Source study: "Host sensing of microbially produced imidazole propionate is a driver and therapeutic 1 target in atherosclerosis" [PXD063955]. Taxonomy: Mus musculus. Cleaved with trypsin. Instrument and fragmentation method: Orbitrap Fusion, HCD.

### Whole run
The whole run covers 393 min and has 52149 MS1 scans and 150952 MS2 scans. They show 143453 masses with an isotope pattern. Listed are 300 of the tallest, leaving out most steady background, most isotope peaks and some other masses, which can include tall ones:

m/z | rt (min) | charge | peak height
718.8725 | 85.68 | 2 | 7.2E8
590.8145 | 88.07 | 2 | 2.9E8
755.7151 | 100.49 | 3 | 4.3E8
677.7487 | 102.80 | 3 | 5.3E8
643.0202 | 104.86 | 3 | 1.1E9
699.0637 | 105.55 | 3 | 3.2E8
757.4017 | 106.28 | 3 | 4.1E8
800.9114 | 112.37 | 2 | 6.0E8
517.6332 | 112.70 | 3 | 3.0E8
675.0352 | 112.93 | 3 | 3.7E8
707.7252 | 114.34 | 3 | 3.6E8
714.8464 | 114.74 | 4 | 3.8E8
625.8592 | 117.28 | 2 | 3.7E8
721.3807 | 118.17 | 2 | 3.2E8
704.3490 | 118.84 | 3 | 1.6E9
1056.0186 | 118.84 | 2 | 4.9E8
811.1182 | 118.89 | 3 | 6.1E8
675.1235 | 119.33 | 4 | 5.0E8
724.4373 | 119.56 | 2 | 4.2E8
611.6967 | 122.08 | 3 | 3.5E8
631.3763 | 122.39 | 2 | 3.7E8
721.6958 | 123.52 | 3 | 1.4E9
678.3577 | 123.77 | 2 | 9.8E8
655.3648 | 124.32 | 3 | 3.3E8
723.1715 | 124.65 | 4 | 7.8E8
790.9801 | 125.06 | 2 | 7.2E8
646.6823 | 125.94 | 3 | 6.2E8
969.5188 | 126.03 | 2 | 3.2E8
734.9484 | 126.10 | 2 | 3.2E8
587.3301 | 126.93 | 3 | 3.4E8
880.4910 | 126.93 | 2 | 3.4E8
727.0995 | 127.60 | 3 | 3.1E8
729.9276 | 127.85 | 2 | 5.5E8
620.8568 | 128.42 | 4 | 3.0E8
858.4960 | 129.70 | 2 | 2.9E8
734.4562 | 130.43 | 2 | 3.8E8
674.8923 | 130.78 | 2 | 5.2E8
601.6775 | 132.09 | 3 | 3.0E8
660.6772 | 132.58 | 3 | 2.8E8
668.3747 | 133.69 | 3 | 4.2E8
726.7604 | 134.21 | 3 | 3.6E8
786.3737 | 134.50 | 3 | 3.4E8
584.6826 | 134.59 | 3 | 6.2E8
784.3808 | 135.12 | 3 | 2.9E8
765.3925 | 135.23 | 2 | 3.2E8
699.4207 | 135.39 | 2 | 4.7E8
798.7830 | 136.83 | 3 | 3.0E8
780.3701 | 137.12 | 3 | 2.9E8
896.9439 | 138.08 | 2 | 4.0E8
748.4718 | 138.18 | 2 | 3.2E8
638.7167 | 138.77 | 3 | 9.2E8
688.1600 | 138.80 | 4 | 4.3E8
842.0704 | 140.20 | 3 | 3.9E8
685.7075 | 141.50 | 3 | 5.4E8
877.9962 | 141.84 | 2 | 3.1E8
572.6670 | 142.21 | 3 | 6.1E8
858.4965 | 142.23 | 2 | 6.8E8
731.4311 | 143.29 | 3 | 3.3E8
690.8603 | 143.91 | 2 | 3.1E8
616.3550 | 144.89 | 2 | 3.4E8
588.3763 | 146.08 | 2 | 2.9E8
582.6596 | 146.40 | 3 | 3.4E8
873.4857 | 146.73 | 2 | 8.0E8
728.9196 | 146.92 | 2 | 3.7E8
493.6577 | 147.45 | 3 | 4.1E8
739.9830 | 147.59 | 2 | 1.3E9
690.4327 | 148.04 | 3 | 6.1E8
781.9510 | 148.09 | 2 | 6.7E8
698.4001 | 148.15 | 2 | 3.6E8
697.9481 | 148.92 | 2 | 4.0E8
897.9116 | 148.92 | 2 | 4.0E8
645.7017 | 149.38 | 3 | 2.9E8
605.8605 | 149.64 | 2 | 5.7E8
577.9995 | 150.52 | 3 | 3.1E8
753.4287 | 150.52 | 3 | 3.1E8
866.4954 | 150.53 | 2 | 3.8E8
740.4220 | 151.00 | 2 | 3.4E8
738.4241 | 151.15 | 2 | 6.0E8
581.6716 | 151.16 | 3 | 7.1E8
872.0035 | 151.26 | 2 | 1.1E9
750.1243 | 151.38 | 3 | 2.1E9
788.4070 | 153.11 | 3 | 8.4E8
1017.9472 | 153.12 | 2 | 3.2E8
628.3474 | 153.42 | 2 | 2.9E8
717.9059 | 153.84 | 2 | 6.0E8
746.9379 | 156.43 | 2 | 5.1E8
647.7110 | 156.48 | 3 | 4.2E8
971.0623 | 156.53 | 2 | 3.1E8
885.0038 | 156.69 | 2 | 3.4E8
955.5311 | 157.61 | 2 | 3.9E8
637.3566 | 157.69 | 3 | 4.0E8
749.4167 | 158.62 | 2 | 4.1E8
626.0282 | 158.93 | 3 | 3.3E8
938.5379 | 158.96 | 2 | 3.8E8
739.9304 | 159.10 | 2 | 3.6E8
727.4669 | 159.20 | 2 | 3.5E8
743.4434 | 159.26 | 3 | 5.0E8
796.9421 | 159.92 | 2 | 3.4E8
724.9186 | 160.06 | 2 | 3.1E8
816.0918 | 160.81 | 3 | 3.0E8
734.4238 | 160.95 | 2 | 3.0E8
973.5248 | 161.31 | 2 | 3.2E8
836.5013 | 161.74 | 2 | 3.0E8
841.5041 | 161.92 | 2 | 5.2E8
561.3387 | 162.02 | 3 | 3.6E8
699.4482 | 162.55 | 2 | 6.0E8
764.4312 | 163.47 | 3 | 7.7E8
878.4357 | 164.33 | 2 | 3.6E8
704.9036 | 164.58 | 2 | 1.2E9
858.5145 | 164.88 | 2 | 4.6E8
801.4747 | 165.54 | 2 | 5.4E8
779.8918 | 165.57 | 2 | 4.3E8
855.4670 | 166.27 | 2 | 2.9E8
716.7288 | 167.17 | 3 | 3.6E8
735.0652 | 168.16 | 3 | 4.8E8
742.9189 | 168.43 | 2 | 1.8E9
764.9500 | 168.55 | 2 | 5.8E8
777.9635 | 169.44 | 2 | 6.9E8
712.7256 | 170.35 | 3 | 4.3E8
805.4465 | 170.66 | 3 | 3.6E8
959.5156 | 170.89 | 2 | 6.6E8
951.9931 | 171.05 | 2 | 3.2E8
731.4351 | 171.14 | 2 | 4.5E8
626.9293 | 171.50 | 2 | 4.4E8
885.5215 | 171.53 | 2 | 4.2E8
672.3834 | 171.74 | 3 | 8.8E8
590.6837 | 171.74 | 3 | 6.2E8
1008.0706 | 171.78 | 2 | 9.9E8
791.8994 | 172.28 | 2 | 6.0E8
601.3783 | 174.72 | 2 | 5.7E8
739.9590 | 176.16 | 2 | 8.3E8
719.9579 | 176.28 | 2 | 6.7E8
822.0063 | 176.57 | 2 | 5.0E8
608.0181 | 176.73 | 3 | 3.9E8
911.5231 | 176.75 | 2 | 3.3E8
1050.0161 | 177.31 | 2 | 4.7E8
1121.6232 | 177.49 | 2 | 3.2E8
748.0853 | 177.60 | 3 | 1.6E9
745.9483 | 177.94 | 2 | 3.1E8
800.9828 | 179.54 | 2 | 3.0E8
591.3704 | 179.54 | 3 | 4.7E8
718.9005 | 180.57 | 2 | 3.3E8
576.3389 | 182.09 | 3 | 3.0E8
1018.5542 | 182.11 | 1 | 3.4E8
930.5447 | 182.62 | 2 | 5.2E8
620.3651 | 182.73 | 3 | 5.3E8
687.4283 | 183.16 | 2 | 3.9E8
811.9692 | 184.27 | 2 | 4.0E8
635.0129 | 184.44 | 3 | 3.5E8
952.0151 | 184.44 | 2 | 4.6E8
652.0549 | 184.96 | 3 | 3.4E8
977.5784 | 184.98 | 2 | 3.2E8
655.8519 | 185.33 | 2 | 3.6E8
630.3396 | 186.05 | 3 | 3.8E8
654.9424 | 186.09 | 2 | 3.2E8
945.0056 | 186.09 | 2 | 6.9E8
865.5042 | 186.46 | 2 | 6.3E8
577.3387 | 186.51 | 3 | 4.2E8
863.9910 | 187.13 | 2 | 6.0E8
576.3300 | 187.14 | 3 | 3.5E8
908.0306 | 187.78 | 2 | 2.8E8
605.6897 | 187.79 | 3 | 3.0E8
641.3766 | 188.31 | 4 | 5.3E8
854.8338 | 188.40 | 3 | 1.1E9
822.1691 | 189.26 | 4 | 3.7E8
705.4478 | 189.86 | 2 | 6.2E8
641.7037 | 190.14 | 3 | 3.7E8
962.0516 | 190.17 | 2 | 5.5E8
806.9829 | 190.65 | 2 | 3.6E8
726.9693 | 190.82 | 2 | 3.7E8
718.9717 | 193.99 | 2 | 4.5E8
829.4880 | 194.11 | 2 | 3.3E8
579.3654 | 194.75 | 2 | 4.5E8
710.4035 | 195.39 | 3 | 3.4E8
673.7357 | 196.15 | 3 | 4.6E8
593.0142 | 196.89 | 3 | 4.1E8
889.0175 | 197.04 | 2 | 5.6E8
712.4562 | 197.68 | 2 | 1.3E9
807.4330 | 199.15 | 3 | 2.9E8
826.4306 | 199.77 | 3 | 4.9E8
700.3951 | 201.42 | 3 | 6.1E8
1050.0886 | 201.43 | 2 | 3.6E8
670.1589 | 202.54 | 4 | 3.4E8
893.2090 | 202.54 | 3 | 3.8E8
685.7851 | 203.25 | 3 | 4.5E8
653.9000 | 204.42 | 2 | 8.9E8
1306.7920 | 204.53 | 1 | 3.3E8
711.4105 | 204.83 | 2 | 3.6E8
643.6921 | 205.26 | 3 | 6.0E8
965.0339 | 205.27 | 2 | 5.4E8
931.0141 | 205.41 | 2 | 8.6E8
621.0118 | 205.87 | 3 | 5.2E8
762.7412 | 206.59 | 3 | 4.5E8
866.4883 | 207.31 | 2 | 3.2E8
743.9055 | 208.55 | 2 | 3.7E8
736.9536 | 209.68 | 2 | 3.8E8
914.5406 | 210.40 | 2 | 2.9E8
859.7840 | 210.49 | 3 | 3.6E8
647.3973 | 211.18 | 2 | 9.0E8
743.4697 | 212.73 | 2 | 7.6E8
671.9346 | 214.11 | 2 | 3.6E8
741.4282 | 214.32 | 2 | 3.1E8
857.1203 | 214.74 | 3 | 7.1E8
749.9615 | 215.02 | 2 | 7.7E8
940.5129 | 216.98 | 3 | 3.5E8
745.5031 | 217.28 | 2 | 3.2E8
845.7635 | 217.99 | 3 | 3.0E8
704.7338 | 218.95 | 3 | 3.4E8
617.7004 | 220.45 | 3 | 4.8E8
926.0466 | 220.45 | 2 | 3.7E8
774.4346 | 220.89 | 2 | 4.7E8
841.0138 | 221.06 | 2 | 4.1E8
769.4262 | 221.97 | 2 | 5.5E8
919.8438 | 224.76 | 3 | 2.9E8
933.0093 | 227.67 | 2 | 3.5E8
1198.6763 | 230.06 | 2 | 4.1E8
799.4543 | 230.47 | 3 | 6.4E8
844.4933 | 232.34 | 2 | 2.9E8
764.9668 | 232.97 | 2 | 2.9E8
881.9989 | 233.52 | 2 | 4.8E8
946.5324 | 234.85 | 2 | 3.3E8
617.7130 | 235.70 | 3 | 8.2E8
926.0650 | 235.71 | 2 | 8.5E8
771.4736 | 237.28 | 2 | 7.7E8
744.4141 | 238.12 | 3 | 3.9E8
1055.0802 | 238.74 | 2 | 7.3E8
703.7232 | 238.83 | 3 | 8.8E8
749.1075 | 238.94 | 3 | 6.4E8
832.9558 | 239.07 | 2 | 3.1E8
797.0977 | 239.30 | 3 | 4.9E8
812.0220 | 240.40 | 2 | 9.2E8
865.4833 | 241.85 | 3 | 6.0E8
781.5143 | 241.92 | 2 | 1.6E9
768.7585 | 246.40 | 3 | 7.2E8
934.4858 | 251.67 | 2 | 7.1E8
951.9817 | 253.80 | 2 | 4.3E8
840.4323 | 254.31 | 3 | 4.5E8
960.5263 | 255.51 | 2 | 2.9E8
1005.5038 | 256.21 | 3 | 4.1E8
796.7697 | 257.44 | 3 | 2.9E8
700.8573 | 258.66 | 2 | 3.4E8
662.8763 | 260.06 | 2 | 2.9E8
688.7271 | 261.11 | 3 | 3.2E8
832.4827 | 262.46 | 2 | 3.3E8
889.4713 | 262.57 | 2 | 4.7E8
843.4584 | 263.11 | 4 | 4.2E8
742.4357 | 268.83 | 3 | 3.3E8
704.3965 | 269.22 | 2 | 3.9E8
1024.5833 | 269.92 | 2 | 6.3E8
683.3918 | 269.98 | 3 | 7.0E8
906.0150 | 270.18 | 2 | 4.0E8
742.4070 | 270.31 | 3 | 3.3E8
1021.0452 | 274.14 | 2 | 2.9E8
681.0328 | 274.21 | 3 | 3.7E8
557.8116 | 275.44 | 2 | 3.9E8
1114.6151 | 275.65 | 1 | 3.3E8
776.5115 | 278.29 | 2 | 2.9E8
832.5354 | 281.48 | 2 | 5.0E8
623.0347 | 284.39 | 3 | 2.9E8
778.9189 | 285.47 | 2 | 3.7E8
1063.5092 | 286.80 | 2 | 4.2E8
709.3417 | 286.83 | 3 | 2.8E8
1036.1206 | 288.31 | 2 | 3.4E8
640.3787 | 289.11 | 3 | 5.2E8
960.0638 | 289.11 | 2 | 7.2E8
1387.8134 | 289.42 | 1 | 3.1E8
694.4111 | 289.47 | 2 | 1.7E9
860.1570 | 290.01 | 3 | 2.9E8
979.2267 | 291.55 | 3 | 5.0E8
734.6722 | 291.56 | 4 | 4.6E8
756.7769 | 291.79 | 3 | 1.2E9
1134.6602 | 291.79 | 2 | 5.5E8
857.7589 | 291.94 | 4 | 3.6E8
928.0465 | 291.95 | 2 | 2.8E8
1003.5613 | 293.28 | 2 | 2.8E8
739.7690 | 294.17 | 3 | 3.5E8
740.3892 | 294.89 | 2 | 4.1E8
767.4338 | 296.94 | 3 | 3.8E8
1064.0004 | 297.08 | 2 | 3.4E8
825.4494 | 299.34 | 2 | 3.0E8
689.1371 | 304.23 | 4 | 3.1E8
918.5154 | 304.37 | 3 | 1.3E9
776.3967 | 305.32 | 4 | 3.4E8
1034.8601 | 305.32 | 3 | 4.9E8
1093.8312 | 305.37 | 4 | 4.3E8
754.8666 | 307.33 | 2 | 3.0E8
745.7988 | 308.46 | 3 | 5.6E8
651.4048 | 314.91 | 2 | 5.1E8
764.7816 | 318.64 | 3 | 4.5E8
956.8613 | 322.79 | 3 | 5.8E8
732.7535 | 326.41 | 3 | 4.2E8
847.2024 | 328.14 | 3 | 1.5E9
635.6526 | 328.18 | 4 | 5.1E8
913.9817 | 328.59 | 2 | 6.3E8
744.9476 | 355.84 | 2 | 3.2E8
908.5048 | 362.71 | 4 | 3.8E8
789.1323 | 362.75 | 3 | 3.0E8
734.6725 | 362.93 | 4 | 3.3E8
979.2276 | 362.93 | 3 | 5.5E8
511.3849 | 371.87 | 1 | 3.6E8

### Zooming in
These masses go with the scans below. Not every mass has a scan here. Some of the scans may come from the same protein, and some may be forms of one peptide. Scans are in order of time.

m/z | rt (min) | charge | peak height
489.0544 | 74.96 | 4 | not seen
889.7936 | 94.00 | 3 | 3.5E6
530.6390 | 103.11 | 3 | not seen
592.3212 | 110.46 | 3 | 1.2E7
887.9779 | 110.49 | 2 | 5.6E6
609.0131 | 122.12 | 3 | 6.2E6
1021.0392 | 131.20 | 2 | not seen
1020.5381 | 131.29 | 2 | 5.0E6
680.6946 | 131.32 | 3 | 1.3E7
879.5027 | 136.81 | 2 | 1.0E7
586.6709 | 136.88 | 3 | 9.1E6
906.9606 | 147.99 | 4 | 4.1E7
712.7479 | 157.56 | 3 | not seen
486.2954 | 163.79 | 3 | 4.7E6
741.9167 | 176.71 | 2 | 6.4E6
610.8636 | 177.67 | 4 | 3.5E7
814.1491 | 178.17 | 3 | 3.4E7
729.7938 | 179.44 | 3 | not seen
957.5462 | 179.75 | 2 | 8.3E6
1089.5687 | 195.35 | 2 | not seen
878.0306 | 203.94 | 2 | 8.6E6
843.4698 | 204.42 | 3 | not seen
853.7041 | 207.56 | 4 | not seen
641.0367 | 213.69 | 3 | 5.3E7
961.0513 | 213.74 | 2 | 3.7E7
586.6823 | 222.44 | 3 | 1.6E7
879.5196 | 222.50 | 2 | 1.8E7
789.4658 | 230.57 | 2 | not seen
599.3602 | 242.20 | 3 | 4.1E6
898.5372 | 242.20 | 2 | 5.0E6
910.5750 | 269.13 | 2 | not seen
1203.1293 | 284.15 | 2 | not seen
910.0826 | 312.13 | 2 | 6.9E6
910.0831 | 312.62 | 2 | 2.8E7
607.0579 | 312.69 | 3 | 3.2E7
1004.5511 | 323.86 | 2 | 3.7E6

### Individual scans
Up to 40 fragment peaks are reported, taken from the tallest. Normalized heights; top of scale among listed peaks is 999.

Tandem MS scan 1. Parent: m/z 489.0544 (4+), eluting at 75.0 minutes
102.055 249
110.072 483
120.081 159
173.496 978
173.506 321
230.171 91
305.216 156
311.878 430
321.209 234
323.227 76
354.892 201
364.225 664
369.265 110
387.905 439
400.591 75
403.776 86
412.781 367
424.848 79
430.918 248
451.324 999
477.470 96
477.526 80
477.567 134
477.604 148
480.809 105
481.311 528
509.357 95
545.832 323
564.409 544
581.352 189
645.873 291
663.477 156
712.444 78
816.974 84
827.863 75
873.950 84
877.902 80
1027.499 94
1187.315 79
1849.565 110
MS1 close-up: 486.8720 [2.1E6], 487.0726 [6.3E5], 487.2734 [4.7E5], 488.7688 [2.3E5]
Call: [TMTpro]-K[TMTpro]SHEAEVLK[TMTpro] - 0.99
Peak annotations: imm E = 102.055; imm H = 110.072; intact tag = 305.216; b3^3+ = 321.209; b4^3+ = 364.225; b1^2+ = 369.265; b5^3+ = 387.905; b2-H2O^2+ = 403.776; b2^2+ = 412.781; b6^3+ = 430.918; y1 = 451.324; b3^2+ = 481.311; b4^2+ = 545.832; y2 = 564.409; b5^2+ = 581.352; b6^2+ = 645.873; y3 = 663.477

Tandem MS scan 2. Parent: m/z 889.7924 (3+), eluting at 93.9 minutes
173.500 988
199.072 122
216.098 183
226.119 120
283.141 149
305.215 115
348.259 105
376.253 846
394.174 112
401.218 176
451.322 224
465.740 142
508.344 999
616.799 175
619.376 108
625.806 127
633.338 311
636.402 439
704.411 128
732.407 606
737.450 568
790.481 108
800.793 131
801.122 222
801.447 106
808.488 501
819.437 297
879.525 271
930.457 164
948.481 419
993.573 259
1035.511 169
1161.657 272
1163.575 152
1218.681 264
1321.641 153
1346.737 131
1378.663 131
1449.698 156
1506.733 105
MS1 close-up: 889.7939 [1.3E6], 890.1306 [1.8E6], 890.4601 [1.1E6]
Call: [TMTpro]-APC[Carbamidomethyl]VSESQSAGAGPANAATQGK[TMTpro] - 0.99
Peak annotations: internal SQ = 216.098; internal AGP = 226.119; internal PAN = 283.141; intact tag = 305.215; a1 = 348.259; b1 = 376.253; y1 = 451.322; y2 = 508.344; y3-NH3 = 619.376; b3 = 633.338; y3 = 636.402; a4 = 704.411; b4 = 732.407; y4 = 737.450; y5-H2O = 790.481; y5 = 808.488; b5 = 819.437; y6 = 879.525; b6 = 948.481; y7 = 993.573; b7 = 1035.511; y9 = 1161.657; b8 = 1163.575; y10 = 1218.681; b10 = 1321.641; y12 = 1346.737; b11 = 1378.663; b12 = 1449.698; b13 = 1506.733

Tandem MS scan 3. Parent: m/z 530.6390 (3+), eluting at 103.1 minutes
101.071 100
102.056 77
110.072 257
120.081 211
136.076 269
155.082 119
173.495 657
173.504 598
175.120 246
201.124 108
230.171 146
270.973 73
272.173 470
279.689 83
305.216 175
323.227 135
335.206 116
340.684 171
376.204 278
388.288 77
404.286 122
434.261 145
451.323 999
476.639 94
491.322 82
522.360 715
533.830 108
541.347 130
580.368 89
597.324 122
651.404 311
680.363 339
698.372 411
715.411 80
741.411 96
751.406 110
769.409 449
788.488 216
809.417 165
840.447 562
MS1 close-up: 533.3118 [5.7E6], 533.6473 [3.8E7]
Call: [TMTpro]-EYTAAVEAK[TMTpro] - 0.99
Peak annotations: imm E = 102.056; imm Y = 136.076; intact tag = 305.216; b1 = 434.261; y1 = 451.323; y2 = 522.360; b2 = 597.324; y3 = 651.404; b3-H2O = 680.363; b3 = 698.372; a4 = 741.411; b4-H2O = 751.406; b4 = 769.409; b5 = 840.447

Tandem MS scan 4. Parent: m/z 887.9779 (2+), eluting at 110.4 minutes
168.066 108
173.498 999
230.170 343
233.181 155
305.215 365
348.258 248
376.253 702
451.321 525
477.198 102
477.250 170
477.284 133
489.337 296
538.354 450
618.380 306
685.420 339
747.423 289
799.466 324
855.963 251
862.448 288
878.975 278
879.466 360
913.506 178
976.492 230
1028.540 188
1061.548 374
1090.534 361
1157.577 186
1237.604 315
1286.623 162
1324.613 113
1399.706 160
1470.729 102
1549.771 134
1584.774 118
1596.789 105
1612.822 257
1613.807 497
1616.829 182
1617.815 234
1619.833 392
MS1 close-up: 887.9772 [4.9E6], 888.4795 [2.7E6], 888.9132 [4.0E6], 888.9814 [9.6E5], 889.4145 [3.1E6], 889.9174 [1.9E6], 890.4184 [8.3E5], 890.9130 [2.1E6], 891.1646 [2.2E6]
Call: [TMTpro]-AIEEN[Deamidated]NNFSK[TMTpro] - 0.95
Peak annotations: intact tag = 305.215; a1 = 348.258; b1 = 376.253; y1 = 451.321; b2 = 489.337; y2 = 538.354; b3 = 618.380; y3 = 685.420; b4 = 747.423; y4 = 799.466; b5 = 862.448; parent-H2O^2+ = 878.975; parent-NH3^2+ = 879.466; y5 = 913.506; b6 = 976.492; y6 = 1028.540; b7 = 1090.534; y7 = 1157.577; b8 = 1237.604; y8 = 1286.623; y9 = 1399.706

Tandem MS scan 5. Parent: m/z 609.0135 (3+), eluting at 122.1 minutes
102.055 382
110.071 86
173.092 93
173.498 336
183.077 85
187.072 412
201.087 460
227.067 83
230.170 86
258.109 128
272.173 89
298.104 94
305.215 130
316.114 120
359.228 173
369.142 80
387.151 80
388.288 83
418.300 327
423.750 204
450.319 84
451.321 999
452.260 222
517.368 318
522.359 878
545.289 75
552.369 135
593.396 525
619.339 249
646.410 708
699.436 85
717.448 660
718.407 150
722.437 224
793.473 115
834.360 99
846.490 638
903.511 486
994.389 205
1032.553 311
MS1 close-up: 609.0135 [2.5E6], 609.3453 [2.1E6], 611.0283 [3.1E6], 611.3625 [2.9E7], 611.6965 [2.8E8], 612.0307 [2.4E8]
Call: [TMTpro]-IVQ[Deamidated]AEGEAEAAK[TMTpro] - 0.99
Peak annotations: imm E = 102.055; internal Q[Deamidated]A-CO = 173.092; internal EG = 187.072; internal Q[Deamidated]A = 201.087; internal AEG = 258.109; internal EGE-H2O = 298.104; intact tag = 305.215; internal EGE = 316.114; internal Q[Deamidated]AEG = 387.151; b1 = 418.300; y1 = 451.321; b2 = 517.368; y2 = 522.359; y3 = 593.396; b3 = 646.410; b4-H2O = 699.436; b4 = 717.448; y4 = 722.437; y5 = 793.473; b5 = 846.490; b6 = 903.511; b7 = 1032.553

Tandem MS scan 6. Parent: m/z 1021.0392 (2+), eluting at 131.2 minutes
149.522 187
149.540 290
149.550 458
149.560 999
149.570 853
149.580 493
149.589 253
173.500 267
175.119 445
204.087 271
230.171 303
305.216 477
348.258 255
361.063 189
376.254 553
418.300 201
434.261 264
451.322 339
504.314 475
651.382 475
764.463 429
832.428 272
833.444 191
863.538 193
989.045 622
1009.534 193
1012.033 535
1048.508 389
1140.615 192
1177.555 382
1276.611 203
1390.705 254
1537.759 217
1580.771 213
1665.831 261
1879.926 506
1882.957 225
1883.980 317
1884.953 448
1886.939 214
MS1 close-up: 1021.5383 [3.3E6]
Call: [TMTpro]-AQFLVESESQNTVQR via the M+1 peak - 0.99
Peak annotations: y1 = 175.119; intact tag = 305.216; a1 = 348.258; b1 = 376.254; b2 = 504.314; b3 = 651.382; b4 = 764.463; y7 = 832.428; b5 = 863.538; parent-NH3^2+ = 1012.033; y9 = 1048.508; y10 = 1177.555; y11 = 1276.611; b11 = 1537.759

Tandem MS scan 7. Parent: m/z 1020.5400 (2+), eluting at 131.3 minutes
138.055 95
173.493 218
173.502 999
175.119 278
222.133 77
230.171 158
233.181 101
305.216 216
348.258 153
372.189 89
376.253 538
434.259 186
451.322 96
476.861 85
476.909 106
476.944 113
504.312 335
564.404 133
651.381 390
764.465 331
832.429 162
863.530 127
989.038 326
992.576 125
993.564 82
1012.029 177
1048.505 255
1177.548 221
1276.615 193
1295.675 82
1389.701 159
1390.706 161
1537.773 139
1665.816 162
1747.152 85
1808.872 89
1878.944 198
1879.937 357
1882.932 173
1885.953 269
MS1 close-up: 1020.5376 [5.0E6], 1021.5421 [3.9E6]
Call: [TMTpro]-AQFLVESESQNTVQR - 0.99
Peak annotations: y1 = 175.119; intact tag = 305.216; a1 = 348.258; b1 = 376.253; b2 = 504.312; b3 = 651.381; b4 = 764.465; y7 = 832.429; b5 = 863.530; b6 = 992.576; parent-NH3^2+ = 1012.029; y9 = 1048.505; y10 = 1177.548; y11 = 1276.615; b9 = 1295.675; y12 = 1389.701; y12 isotope = 1390.706; b11 = 1537.773

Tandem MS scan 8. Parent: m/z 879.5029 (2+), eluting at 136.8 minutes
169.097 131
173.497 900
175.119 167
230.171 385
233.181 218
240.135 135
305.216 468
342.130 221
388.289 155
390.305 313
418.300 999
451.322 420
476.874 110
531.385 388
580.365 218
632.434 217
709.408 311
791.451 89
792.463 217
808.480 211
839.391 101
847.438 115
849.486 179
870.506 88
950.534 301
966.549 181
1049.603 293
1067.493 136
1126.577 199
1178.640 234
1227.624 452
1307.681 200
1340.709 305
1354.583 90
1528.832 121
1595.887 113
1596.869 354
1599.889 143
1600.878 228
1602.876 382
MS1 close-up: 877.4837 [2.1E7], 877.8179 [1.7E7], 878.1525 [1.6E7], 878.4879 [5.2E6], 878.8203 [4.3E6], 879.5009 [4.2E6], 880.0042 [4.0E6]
Call: [TMTpro]-LITC[Carbamidomethyl]GTVEEK[TMTpro] - 0.99
Peak annotations: intact tag = 305.216; a1 = 390.305; b1 = 418.300; y1 = 451.322; b2 = 531.385; y2 = 580.365; b3 = 632.434; y3 = 709.408; y4-NH3 = 791.451; b4 = 792.463; y4 = 808.480; b5 = 849.486; parent-H2O^2+ = 870.506; b6 = 950.534; y6 = 966.549; b7 = 1049.603; y7 = 1126.577; b8 = 1178.640; y8 = 1227.624; b9 = 1307.681; y9 = 1340.709

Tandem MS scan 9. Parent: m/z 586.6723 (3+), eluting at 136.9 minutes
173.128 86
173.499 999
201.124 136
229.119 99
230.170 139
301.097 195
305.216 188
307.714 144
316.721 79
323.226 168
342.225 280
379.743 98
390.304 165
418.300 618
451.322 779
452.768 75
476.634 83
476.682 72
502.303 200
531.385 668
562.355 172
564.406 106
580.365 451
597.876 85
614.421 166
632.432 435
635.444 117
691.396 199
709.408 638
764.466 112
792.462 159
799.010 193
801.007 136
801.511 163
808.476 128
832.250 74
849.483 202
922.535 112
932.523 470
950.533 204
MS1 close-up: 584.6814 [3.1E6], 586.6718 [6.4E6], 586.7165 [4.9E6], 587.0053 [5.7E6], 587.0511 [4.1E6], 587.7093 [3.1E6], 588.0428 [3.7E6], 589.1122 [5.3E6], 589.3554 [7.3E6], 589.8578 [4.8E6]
Same neutral mass as scan 8, at another charge and at about the same time. Shared peaks include scan 8's b3, b4, b5, b6, y1, y2, y3 and y4.
Call: [TMTpro]-LITC[Carbamidomethyl]GTVEEK[TMTpro] - 0.99
Peak annotations: internal TV-CO = 173.128; internal TV = 201.124; internal VE = 229.119; intact tag = 305.216; a1 = 390.304; b1 = 418.300; y1 = 451.322; b2 = 531.385; y2-H2O = 562.355; y2 = 580.365; b3-H2O = 614.421; b3 = 632.432; y3-H2O = 691.396; y3 = 709.408; a4 = 764.466; b4 = 792.462; y4 = 808.476; b5 = 849.483; a6 = 922.535; b6-H2O = 932.523; b6 = 950.533

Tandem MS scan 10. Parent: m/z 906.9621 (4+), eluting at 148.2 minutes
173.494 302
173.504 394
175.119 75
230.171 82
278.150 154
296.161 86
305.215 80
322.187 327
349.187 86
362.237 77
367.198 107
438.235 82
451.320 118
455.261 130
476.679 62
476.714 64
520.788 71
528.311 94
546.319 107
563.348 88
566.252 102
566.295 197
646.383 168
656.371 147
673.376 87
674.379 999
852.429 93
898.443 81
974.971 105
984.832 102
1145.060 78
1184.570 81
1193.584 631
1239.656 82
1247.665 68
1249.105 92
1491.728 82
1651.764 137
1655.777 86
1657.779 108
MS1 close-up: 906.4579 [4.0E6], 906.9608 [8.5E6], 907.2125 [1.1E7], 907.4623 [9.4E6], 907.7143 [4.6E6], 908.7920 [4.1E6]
Call: [TMTpro]-GPSQPPTAAQPSGPVNMEETRPEGGYFSK[TMTpro] - 0.90
Peak annotations: internal PPT-H2O = 278.150; internal PPT = 296.161; intact tag = 305.215; b1 = 362.237; internal PPTA = 367.198; internal PPTAA = 438.235; y1 = 451.320; b3-H2O = 528.311; b3 = 546.319; internal PPTAAQ = 566.295; a4 = 646.383; b4-H2O = 656.371; b4 = 674.379; y12^2+ = 852.429; y14^2+ = 974.971; y18^2+ = 1145.060; y19-H2O^2+ = 1184.570; y19^2+ = 1193.584; b10 = 1239.656; y20-NH3^2+ = 1249.105

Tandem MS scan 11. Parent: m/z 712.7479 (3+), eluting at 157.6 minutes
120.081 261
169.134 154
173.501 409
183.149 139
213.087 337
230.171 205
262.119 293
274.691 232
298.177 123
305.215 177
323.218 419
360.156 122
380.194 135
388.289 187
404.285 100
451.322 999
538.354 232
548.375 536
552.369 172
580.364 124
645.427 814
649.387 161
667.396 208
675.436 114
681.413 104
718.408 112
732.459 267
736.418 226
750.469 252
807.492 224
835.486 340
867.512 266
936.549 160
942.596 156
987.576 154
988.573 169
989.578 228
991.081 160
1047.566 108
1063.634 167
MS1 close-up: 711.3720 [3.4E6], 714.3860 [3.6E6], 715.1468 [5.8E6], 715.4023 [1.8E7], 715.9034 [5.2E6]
Call: SK[TMTpro]ESVPDFPLSPPK[TMTpro] - 0.99
Peak annotations: imm F = 120.081; internal PD = 213.087; y2^2+ = 274.691; internal PLS = 298.177; intact tag = 305.215; y3^2+ = 323.218; internal PDF = 360.156; y1 = 451.322; y2 = 548.375; y3 = 645.427; b3 = 649.387; b4-H2O = 718.408; y4 = 732.459; b4 = 736.418; a5 = 807.492; b5 = 835.486; y6 = 942.596; b7 = 1047.566

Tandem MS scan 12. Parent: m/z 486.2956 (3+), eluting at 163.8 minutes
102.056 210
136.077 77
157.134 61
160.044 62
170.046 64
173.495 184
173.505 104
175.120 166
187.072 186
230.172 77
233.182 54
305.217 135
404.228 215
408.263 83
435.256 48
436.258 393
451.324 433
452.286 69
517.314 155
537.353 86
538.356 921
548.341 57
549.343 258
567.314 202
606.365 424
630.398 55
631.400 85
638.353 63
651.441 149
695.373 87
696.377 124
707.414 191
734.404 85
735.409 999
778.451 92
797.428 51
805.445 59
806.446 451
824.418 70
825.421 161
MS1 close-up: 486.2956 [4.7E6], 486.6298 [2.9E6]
Call: [TMTpro]-MLGEALSK[TMTpro] - 0.99
Peak annotations: imm E = 102.056; internal GE = 187.072; intact tag = 305.217; a1 = 408.263; b1 = 436.258; y1 = 451.324; y2 = 538.356; b2 = 549.343; b3 = 606.365; y3 = 651.441; a4 = 707.414; b4 = 735.409; a5 = 778.451; b5 = 806.446
Probable co-eluting peptide: [TMTpro]-FDAGELITQR, 3+, precursor 485.27. Ions: y1 = 175.120; y3 = 404.228; y4 = 517.314; b2 = 567.314; y5 = 630.398; b3 = 638.353; b4 = 695.373; b5 = 824.418

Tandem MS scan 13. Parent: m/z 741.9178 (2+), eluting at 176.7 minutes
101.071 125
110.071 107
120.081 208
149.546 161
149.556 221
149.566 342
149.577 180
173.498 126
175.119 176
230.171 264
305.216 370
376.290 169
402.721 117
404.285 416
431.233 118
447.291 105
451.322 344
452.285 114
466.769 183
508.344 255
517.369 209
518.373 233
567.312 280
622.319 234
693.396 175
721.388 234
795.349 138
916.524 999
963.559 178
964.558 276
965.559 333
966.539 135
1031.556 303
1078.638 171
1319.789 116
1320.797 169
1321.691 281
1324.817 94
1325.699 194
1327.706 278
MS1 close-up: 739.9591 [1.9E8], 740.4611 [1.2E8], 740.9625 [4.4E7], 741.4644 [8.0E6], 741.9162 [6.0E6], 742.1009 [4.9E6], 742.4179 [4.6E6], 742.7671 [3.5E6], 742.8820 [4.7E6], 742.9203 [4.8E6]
Call: [TMTpro]-FN[Deamidated]ASQLITQR - 0.60; something unlisted - 0.40
Peak annotations: imm Q = 101.071; imm F = 120.081; y1 = 175.119; intact tag = 305.216; b1 = 452.285; b2 = 567.312; y8 = 916.524; y9 = 1031.556

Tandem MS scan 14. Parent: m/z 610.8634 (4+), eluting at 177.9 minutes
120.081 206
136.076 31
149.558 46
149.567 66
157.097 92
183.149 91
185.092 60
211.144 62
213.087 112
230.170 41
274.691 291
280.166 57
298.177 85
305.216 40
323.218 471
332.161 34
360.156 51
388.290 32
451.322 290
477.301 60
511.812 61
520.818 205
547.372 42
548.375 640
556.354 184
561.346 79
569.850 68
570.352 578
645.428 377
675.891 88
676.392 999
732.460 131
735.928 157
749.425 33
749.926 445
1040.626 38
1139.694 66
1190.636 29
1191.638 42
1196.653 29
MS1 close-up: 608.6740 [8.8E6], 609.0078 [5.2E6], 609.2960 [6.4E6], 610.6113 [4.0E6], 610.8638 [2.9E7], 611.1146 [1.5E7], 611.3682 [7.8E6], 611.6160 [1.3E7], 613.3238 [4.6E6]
Relative to scan 11, this peptide measures about 304.20 Da heavier. Recurring here: scan 11's y1, y2, y2^2+, y3, y3^2+ and y4. Shifted by that mass: scan 11's b4 to 1040.626, b5 to 1139.694.
Call: [TMTpro]-SK[TMTpro]ESVPDFPLSPPK[TMTpro] - 0.99
Peak annotations: imm F = 120.081; internal SP-CO = 157.097; internal PL-CO = 183.149; internal SP = 185.092; internal PL = 211.144; internal PD = 213.087; y2^2+ = 274.691; internal PLS-H2O = 280.166; internal PLS = 298.177; intact tag = 305.216; y3^2+ = 323.218; internal PDF = 360.156; y1 = 451.322; b3^2+ = 477.301; b4-H2O^2+ = 511.812; b4^2+ = 520.818; y2 = 548.375; b5-H2O^2+ = 561.346; b5^2+ = 570.352; y3 = 645.428; b7^2+ = 676.392; y4 = 732.460; b8^2+ = 749.926; b4 = 1040.626; b5 = 1139.694

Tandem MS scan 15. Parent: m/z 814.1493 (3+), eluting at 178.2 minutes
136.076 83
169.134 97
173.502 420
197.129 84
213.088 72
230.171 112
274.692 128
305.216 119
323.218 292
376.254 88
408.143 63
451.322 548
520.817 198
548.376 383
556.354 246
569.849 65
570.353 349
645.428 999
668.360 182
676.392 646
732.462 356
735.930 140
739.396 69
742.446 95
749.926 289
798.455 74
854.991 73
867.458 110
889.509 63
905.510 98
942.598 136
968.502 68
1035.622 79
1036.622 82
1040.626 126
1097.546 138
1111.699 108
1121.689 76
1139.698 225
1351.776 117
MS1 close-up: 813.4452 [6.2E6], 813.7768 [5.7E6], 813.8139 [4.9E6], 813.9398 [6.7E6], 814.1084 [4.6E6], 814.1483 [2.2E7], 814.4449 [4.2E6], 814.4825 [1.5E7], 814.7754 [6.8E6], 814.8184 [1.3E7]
Same neutral mass as scan 14, in a different charge state and at about the same time. Shared peaks include scan 14's b7^2+, b8^2+, y1, y2, y2^2+, y3, y3^2+ and y4.
Call: [TMTpro]-SK[TMTpro]ESVPDFPLSPPK[TMTpro] - 0.99
Peak annotations: internal VP-CO = 169.134; internal VP = 197.129; internal PD = 213.088; y2^2+ = 274.692; intact tag = 305.216; y3^2+ = 323.218; y1 = 451.322; b4^2+ = 520.817; y2 = 548.376; b5^2+ = 570.353; y3 = 645.428; b7^2+ = 676.392; y4 = 732.462; b8^2+ = 749.926; b9^2+ = 798.455; b10^2+ = 854.991; b11-H2O^2+ = 889.509; y6 = 942.598; b4 = 1040.626; a5 = 1111.699; b5-H2O = 1121.689; b5 = 1139.698; b7 = 1351.776

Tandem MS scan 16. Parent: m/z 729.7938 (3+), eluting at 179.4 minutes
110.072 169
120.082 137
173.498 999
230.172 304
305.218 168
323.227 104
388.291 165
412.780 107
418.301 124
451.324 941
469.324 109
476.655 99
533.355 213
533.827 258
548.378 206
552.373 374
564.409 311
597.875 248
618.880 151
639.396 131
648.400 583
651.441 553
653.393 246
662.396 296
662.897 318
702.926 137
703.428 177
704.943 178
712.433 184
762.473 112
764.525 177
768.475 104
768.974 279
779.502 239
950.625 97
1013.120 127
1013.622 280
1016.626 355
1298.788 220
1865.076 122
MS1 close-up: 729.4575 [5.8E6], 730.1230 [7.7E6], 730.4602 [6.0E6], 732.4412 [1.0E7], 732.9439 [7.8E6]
Call: [TMTpro]-K[TMTpro]SLQETIQSLK[TMTpro] - 0.99
Peak annotations: intact tag = 305.218; b2^2+ = 412.780; y1 = 451.324; b3^2+ = 469.324; b4^2+ = 533.355; y2 = 564.409; b5^2+ = 597.875; b6-H2O^2+ = 639.396; b6^2+ = 648.400; y3 = 651.441; b7^2+ = 704.943; y4-NH3 = 762.473; b8^2+ = 768.974; y4 = 779.502

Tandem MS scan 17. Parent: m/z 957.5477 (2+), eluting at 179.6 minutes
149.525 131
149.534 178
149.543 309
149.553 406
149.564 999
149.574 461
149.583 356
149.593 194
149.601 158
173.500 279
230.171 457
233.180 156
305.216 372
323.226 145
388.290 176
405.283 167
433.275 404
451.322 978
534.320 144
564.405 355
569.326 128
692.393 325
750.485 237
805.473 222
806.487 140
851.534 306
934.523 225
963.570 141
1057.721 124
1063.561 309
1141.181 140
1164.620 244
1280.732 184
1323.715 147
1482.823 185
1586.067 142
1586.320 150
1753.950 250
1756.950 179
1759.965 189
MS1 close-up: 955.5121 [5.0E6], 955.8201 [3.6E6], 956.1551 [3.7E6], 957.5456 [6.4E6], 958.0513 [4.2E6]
Call: [TMTpro]-QTTGIEETWLK[TMTpro] - 0.99
Peak annotations: intact tag = 305.216; a1 = 405.283; b1 = 433.275; y1 = 451.322; b2 = 534.320; y2 = 564.405; b4 = 692.393; y3 = 750.485; b5 = 805.473; y4 = 851.534; b6 = 934.523; b7 = 1063.561; b8 = 1164.620

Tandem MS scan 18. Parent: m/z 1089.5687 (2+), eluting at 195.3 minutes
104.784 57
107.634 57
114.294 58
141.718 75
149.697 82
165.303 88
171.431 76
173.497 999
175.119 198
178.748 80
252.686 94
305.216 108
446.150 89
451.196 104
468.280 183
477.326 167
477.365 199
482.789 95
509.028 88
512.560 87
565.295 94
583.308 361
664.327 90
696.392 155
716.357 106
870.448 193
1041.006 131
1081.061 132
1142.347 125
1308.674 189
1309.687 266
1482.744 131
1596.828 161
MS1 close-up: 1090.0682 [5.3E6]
Call: [TMTpro]-YDLSSPIQTTSTLYER - 0.90
Peak annotations: y1 = 175.119; intact tag = 305.216; b1 = 468.280; b2-H2O = 565.295; b2 = 583.308; y5-NH3 = 664.327; b3 = 696.392; b5 = 870.448; parent-NH3^2+ = 1081.061; y11 = 1308.674; b9 = 1309.687; y13 = 1482.744

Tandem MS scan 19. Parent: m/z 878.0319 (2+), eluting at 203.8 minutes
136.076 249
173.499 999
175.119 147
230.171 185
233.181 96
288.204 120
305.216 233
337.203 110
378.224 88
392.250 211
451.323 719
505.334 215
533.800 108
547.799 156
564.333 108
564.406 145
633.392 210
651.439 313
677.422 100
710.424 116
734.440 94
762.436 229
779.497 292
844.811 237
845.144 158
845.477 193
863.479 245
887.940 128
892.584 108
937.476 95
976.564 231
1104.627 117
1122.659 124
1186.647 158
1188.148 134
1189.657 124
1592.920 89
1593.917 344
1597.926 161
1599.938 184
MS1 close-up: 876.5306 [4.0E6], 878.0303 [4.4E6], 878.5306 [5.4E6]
Relative to scan 16, the neutral mass is about 432.31 Da lighter. Shared peaks include that scan's y1, y2, y3 and y4.
Call: [TMTpro]-SLQETIQSLK[TMTpro] - 0.99
Peak annotations: intact tag = 305.216; b1 = 392.250; y1 = 451.323; b2 = 505.334; y2 = 564.406; b3 = 633.392; y3 = 651.439; a4 = 734.440; b4 = 762.436; y4 = 779.497; b5-H2O = 845.477; b5 = 863.479; y5 = 892.584; b6 = 976.564; b7 = 1104.627

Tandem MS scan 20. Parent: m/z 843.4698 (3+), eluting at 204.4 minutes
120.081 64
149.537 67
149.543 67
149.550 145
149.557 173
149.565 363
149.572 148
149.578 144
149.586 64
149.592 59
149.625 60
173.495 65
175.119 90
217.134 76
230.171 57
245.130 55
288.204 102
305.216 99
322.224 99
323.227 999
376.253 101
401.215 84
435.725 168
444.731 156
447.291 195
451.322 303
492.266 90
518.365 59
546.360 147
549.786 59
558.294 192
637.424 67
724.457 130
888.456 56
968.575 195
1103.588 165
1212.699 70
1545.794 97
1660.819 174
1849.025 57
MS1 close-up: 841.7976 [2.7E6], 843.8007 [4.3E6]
Call: [TMTpro]-GSHTNSINISPFPFSSVK[TMTpro] via the M+1 peak - 0.90
Peak annotations: imm F = 120.081; intact tag = 305.216; b5^2+ = 401.215; b6-H2O^2+ = 435.725; b6^2+ = 444.731; y1 = 451.322; b7-H2O^2+ = 492.266; b8-NH3^2+ = 549.786; b8^2+ = 558.294; y3 = 637.424; y4 = 724.457; b6 = 888.456; y6 = 968.575; y8 = 1212.699

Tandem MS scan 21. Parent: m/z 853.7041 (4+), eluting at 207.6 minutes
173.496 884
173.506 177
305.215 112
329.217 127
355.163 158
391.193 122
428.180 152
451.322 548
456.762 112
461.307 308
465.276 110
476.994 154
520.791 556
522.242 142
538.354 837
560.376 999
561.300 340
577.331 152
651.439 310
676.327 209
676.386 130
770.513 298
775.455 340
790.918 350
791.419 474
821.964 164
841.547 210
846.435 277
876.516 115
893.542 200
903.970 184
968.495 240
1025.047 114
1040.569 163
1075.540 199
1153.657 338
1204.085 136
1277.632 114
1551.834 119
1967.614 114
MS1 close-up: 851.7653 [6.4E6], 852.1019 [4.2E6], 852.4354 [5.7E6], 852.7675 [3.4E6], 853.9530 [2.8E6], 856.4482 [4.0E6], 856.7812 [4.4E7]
Call: [TMTpro]-EEIVHQLPSNEPEQLEDNINQISK[TMTpro] - 0.90
Peak annotations: intact tag = 305.215; internal PEQ = 355.163; internal PSNE = 428.180; y1 = 451.322; b5^2+ = 456.762; b6^2+ = 520.791; y2 = 538.354; b7^2+ = 577.331; y3 = 651.439; b3 = 676.386; b4 = 775.455; b11^2+ = 790.918; b11^2+ isotope = 791.419; y5-NH3 = 876.516; y5 = 893.542; b13^2+ = 903.970; b6 = 1040.569; b7 = 1153.657

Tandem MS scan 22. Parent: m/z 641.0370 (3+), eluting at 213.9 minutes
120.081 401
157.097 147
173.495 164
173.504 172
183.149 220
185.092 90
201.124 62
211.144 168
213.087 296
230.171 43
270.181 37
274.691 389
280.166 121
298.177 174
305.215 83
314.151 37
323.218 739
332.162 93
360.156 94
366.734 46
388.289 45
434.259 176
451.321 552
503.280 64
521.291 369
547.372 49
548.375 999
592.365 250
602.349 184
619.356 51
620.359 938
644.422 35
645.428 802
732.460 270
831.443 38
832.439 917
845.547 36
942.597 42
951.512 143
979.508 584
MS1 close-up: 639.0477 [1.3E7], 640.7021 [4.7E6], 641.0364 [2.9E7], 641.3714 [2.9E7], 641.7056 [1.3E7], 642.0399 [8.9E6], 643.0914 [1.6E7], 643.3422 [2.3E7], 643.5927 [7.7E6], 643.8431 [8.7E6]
Against scan 11, this peptide measures about 215.13 Da lighter. The peaks in common include scan 11's y1, y2, y2^2+, y3, y3^2+, y4 and y6. Shifted by that mass: scan 11's b3 to 434.259 (b1 here), b4 to 521.291 (b2 here), b5 to 620.359 (b3 here), b7 to 832.439 (b5 here).
Call: [TMTpro]-ESVPDFPLSPPK[TMTpro] - 0.99
Peak annotations: imm F = 120.081; internal SP-CO = 157.097; internal PL-CO = 183.149; internal SP = 185.092; internal LS = 201.124; internal PL = 211.144; internal PD = 213.087; y2^2+ = 274.691; internal PLS-H2O = 280.166; internal PLS = 298.177; intact tag = 305.215; y3^2+ = 323.218; internal PDF = 360.156; y4^2+ = 366.734; b1 = 434.259; y1 = 451.321; b2-H2O = 503.280; b2 = 521.291; y2 = 548.375; a3 = 592.365; b3-H2O = 602.349; b3 = 620.359; y3 = 645.428; y4 = 732.460; b5 = 832.439; y5 = 845.547; y6 = 942.597; a6 = 951.512; b6 = 979.508

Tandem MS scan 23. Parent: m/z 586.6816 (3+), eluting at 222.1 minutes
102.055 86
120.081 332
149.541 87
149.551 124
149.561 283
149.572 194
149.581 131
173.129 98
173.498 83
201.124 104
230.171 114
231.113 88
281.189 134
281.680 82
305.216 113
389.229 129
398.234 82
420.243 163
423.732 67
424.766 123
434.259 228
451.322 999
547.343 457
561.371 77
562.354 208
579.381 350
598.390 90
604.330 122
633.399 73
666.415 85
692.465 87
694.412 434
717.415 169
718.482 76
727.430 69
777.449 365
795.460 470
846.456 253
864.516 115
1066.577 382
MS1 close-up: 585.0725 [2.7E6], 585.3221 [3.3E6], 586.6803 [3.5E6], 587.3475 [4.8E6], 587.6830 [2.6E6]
Call: [TMTpro]-ELFTVGDLQK[TMTpro] - 0.99
Peak annotations: imm E = 102.055; imm F = 120.081; internal TV-CO = 173.129; internal TV = 201.124; y2-NH3^2+ = 281.680; intact tag = 305.216; b1 = 434.259; y1 = 451.322; b2 = 547.343; y2-H2O = 561.371; y2-NH3 = 562.354; y2 = 579.381; a3 = 666.415; y3 = 692.465; b3 = 694.412; b4-H2O = 777.449; b4 = 795.460; y5 = 864.516; b7 = 1066.577

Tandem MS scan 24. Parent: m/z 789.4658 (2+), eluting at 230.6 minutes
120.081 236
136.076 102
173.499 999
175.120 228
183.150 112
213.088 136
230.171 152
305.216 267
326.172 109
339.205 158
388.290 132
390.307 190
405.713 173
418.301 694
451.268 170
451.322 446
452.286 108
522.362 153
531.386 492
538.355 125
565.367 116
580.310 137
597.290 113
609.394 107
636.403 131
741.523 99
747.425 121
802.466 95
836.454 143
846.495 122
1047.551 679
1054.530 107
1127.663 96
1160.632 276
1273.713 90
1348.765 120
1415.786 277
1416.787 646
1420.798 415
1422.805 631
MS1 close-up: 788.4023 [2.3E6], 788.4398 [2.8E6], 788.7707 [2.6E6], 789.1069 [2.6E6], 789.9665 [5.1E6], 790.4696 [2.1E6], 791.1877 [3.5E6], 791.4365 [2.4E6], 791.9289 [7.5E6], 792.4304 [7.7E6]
Call: [TMTpro]-LLPLQEEIYR - 0.99
Peak annotations: imm Y = 136.076; y1 = 175.120; intact tag = 305.216; internal PLQ = 339.205; a1 = 390.307; b1 = 418.301; y3 = 451.268; internal LPLQ = 452.286; b2 = 531.386; y4 = 580.310; internal PLQEE = 597.290; b4 = 741.523; y8 = 1047.551; b7 = 1127.663; y9 = 1160.632

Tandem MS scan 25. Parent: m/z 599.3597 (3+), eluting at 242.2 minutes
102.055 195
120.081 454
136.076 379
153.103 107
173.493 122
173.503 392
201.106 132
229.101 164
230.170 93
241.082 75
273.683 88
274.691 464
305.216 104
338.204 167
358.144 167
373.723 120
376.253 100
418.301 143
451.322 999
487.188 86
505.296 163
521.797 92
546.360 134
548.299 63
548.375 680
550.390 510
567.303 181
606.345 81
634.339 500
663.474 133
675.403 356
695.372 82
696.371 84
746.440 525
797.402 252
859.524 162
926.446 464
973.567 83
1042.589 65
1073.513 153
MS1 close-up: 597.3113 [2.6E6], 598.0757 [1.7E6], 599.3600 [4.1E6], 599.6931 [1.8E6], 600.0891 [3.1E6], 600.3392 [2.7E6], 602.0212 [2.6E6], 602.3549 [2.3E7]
Call: [TMTpro]-IQEALNC[Carbamidomethyl]LVK[TMTpro] - 0.99
Peak annotations: imm E = 102.055; intact tag = 305.216; b1 = 418.301; y1 = 451.322; b2 = 546.360; y2 = 550.390; y3 = 663.474; b3 = 675.403; b4 = 746.440; b5 = 859.524; b6 = 973.567
Probable co-eluting peptide: [TMTpro]-AEEYEFLTPMEEAPK[TMTpro], 4+, precursor 598.81. Ions: b2 = 505.296; y2 = 548.375; b3 = 634.339; b4 = 797.402; b5 = 926.446; b6 = 1073.513

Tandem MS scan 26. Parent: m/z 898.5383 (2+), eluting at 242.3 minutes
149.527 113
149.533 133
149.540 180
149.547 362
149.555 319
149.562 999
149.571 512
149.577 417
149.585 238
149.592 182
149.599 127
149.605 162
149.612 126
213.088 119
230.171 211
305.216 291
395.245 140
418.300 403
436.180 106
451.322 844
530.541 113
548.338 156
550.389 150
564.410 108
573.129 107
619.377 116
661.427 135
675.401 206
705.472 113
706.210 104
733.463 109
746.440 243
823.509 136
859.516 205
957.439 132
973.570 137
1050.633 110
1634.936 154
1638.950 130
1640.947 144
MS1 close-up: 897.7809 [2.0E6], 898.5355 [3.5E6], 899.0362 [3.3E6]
The same neutral mass as scan 25, in a different charge state and at about the same time. The peaks in common include that scan's b1, b3, b4, b5, b6, y1 and y2.
Call: [TMTpro]-IQEALNC[Carbamidomethyl]LVK[TMTpro] - 0.99
Peak annotations: intact tag = 305.216; b1 = 418.300; y1 = 451.322; y2 = 550.389; b3 = 675.401; b4 = 746.440; y4 = 823.509; b5 = 859.516; b6 = 973.570; y6 = 1050.633

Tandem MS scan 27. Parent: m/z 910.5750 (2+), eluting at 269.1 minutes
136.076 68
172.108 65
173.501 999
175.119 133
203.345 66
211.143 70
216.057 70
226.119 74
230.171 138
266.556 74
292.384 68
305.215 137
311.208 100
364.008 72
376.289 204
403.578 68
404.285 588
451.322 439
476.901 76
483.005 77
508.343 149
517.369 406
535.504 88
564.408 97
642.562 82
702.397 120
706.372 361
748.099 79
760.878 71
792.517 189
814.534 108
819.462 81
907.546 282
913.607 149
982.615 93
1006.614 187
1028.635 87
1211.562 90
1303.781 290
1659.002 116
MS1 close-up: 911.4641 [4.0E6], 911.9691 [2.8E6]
Call: [TMTpro]-VLPSIVN[Deamidated]EVLK[TMTpro] - 0.99
Peak annotations: internal LP = 211.143; intact tag = 305.215; a1 = 376.289; b1 = 404.285; y1 = 451.322; b2 = 517.369; y2 = 564.408; y4 = 792.517; b5 = 814.534; y5 = 907.546; b6 = 913.607; y6 = 1006.614; b7 = 1028.635; y9 = 1303.781

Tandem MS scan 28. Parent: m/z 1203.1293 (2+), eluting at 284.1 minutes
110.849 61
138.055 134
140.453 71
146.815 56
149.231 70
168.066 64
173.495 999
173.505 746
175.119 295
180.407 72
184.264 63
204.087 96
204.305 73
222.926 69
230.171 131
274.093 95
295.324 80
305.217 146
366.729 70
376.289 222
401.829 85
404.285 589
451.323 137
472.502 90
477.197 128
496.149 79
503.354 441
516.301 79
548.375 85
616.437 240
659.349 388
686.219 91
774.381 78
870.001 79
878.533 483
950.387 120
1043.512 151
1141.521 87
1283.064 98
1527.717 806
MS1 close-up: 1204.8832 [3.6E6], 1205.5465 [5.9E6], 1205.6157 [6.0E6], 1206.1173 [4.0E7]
Call: [TMTpro]-VVIFDPSWNPATDAQAVDR - 0.90
Peak annotations: y1 = 175.119; intact tag = 305.217; a1 = 376.289; b1 = 404.285; b2 = 503.354; b3 = 616.437; y6 = 659.349; y7 = 774.381; b5 = 878.533; y10 = 1043.512; y14 = 1527.717

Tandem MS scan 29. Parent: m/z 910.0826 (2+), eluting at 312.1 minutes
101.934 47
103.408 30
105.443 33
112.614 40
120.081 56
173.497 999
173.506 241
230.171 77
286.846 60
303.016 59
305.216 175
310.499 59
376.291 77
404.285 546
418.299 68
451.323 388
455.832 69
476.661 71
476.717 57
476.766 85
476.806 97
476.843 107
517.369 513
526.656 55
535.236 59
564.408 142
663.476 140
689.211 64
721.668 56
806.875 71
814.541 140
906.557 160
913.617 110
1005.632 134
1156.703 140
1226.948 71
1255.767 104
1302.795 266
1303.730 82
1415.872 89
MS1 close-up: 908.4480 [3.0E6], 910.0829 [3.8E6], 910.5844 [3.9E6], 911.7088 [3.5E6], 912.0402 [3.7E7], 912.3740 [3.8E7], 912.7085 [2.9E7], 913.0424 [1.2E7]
Compared with scan 27, this peptide measures about 0.98 Da lighter. Shared peaks include scan 27's b1, b2, b5, b6, y1 and y2. Moved by the same mass: scan 27's y5 to 906.557, y6 to 1005.632, y9 to 1302.795.
Call: [TMTpro]-VLPSIVNEVLK[TMTpro] - 0.99
Peak annotations: intact tag = 305.216; a1 = 376.291; b1 = 404.285; y1 = 451.323; b2 = 517.369; y2 = 564.408; y3 = 663.476; b5 = 814.541; y5 = 906.557; b6 = 913.617; y6 = 1005.632; b8 = 1156.703; b9 = 1255.767; y9 = 1302.795

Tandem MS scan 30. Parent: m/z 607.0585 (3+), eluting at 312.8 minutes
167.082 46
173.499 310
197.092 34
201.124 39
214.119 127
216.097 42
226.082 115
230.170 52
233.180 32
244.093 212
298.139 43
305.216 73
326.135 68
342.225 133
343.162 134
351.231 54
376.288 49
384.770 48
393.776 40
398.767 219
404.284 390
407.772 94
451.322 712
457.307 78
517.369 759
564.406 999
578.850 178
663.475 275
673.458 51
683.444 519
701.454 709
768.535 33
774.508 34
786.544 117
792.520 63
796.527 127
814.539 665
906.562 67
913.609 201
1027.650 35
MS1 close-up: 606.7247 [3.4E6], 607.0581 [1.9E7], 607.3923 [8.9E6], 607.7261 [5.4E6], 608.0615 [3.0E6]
Same neutral mass as scan 29, in a different charge state. Recurring here: scan 29's b1, b2, b5, b6, y1, y2, y3 and y5.
Call: [TMTpro]-VLPSIVNEVLK[TMTpro] - 0.99
Peak annotations: internal SI = 201.124; internal VN = 214.119; internal NE-CO = 216.097; internal NE-H2O = 226.082; internal NE = 244.093; intact tag = 305.216; internal VNE = 343.162; a1 = 376.288; b1 = 404.284; y1 = 451.322; b2 = 517.369; y2 = 564.406; y3 = 663.475; a4 = 673.458; b4-H2O = 683.444; b4 = 701.454; y4-H2O = 774.508; a5 = 786.544; y4 = 792.520; b5-H2O = 796.527; b5 = 814.539; y5 = 906.562; b6 = 913.609; b7 = 1027.650

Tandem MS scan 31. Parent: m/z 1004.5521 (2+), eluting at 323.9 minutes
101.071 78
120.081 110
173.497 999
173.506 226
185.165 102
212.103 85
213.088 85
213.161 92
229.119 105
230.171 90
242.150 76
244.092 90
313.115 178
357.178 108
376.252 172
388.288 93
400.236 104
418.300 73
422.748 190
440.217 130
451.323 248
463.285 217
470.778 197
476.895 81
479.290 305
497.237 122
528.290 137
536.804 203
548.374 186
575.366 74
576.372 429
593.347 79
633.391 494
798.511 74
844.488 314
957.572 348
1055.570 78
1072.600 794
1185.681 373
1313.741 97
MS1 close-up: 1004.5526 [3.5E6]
Call: [TMTpro]-ASLGPNLDLQDSVVLY - 0.99
Peak annotations: imm Q = 101.071; internal VL-CO = 185.165; internal PN = 212.103; internal VL = 213.161; internal LD = 229.119; internal LQ = 242.150; internal QD = 244.092; internal DLQ = 357.178; b1 = 376.252; internal PNLD = 440.217; b2 = 463.285; a3 = 548.374; b3 = 576.372; b4 = 633.391; b6 = 844.488; b7 = 957.572; b8-NH3 = 1055.570; b8 = 1072.600; b9 = 1185.681; b10 = 1313.741

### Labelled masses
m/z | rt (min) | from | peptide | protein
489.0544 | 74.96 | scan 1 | [TMTpro]-K[TMTpro]SHEAEVLK[TMTpro] | Stmn1
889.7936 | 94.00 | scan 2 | [TMTpro]-APC[Carbamidomethyl]VSESQSAGAGPANAATQGK[TMTpro] | Pakap
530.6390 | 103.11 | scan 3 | [TMTpro]-EYTAAVEAK[TMTpro] | Phb2
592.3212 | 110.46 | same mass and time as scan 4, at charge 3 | [TMTpro]-AIEEN[Deamidated]NNFSK[TMTpro] | Stmn1 (or a close relative)
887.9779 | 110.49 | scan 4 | [TMTpro]-AIEEN[Deamidated]NNFSK[TMTpro] | Stmn1 (or a close relative)
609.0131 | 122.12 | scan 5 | [TMTpro]-IVQ[Deamidated]AEGEAEAAK[TMTpro] | Phb2
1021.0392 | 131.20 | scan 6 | [TMTpro]-AQFLVESESQNTVQR via the M+1 peak | Ercc6l
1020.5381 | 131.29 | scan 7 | [TMTpro]-AQFLVESESQNTVQR | Ercc6l
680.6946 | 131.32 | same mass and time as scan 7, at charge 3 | [TMTpro]-AQFLVESESQNTVQR | Ercc6l
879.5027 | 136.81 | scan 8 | [TMTpro]-LITC[Carbamidomethyl]GTVEEK[TMTpro] | Ercc6l
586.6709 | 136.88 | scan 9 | [TMTpro]-LITC[Carbamidomethyl]GTVEEK[TMTpro] | Ercc6l
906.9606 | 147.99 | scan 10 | [TMTpro]-GPSQPPTAAQPSGPVNMEETRPEGGYFSK[TMTpro] | Pakap
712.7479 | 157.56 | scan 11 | SK[TMTpro]ESVPDFPLSPPK[TMTpro] | Stmn1
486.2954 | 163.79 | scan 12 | [TMTpro]-MLGEALSK[TMTpro] | Phb2
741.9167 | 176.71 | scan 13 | [TMTpro]-FN[Deamidated]ASQLITQR (uncertain) | Phb2, if the peptide is right
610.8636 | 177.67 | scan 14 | [TMTpro]-SK[TMTpro]ESVPDFPLSPPK[TMTpro] | Stmn1
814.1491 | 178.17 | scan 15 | [TMTpro]-SK[TMTpro]ESVPDFPLSPPK[TMTpro] | Stmn1
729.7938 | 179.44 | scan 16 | [TMTpro]-K[TMTpro]SLQETIQSLK[TMTpro] | Tmem214
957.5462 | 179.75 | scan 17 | [TMTpro]-QTTGIEETWLK[TMTpro] | Ercc6l
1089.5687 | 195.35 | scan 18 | [TMTpro]-YDLSSPIQTTSTLYER | Tmem214
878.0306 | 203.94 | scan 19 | [TMTpro]-SLQETIQSLK[TMTpro] | Tmem214
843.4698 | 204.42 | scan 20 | [TMTpro]-GSHTNSINISPFPFSSVK[TMTpro] via the M+1 peak | Ercc6l
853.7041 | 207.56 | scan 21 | [TMTpro]-EEIVHQLPSNEPEQLEDNINQISK[TMTpro] | Ak6
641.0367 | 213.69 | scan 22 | [TMTpro]-ESVPDFPLSPPK[TMTpro] | Stmn1
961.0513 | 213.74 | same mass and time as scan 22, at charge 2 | [TMTpro]-ESVPDFPLSPPK[TMTpro] | Stmn1
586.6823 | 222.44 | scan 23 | [TMTpro]-ELFTVGDLQK[TMTpro] | Ercc6l
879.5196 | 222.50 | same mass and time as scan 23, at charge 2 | [TMTpro]-ELFTVGDLQK[TMTpro] | Ercc6l
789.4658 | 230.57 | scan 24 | [TMTpro]-LLPLQEEIYR | Ercc6l
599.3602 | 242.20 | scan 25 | [TMTpro]-IQEALNC[Carbamidomethyl]LVK[TMTpro] | Ercc6l
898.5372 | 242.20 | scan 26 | [TMTpro]-IQEALNC[Carbamidomethyl]LVK[TMTpro] | Ercc6l
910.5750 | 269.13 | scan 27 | [TMTpro]-VLPSIVN[Deamidated]EVLK[TMTpro] | Phb2
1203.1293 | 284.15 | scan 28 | [TMTpro]-VVIFDPSWNPATDAQAVDR | Ercc6l
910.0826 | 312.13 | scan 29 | [TMTpro]-VLPSIVNEVLK[TMTpro] | Phb2
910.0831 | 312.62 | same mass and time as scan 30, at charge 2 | [TMTpro]-VLPSIVNEVLK[TMTpro] | Phb2
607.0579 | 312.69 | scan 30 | [TMTpro]-VLPSIVNEVLK[TMTpro] | Phb2
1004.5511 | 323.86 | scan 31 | [TMTpro]-ASLGPNLDLQDSVVLY | Ercc6l

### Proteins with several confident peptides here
- Scans 1, 4, 11, 14, 15 and 22: 4 peptides of Stathmin (Stmn1, P54227). These scans cover residues 28-41, 62-70 and 86-95 of its 149 residues. 1 of the peptides could also come from a close relative.
- Scans 2 and 10: 2 peptides of PALM2-AKAP2 fusion protein (Pakap, O54931). These scans cover residues 610-631 and 871-899 of its 1089 residues.
- Scans 3, 5, 12, 27, 29 and 30: 4 peptides of Prohibitin-2 (Phb2, O35129). These scans cover residues 132-142, 192-200 and 225-244 of its 299 residues. Scan 13 may belong here too.
- Scans 6, 7, 8, 9, 17, 20, 23, 24, 25, 26, 28 and 31: 9 peptides of DNA excision repair protein ERCC-6-like (Ercc6l, Q8BHK9). These scans cover residues 374-383, 554-572, 587-596, 629-638, 707-732, 875-890, 1034-1051 and 1207-1216 of its 1240 residues.
- Scans 16, 18 and 19: 3 peptides of Transmembrane protein 214 (Tmem214, Q8BM55). These scans cover residues 47-62 and 434-444 of its 687 residues.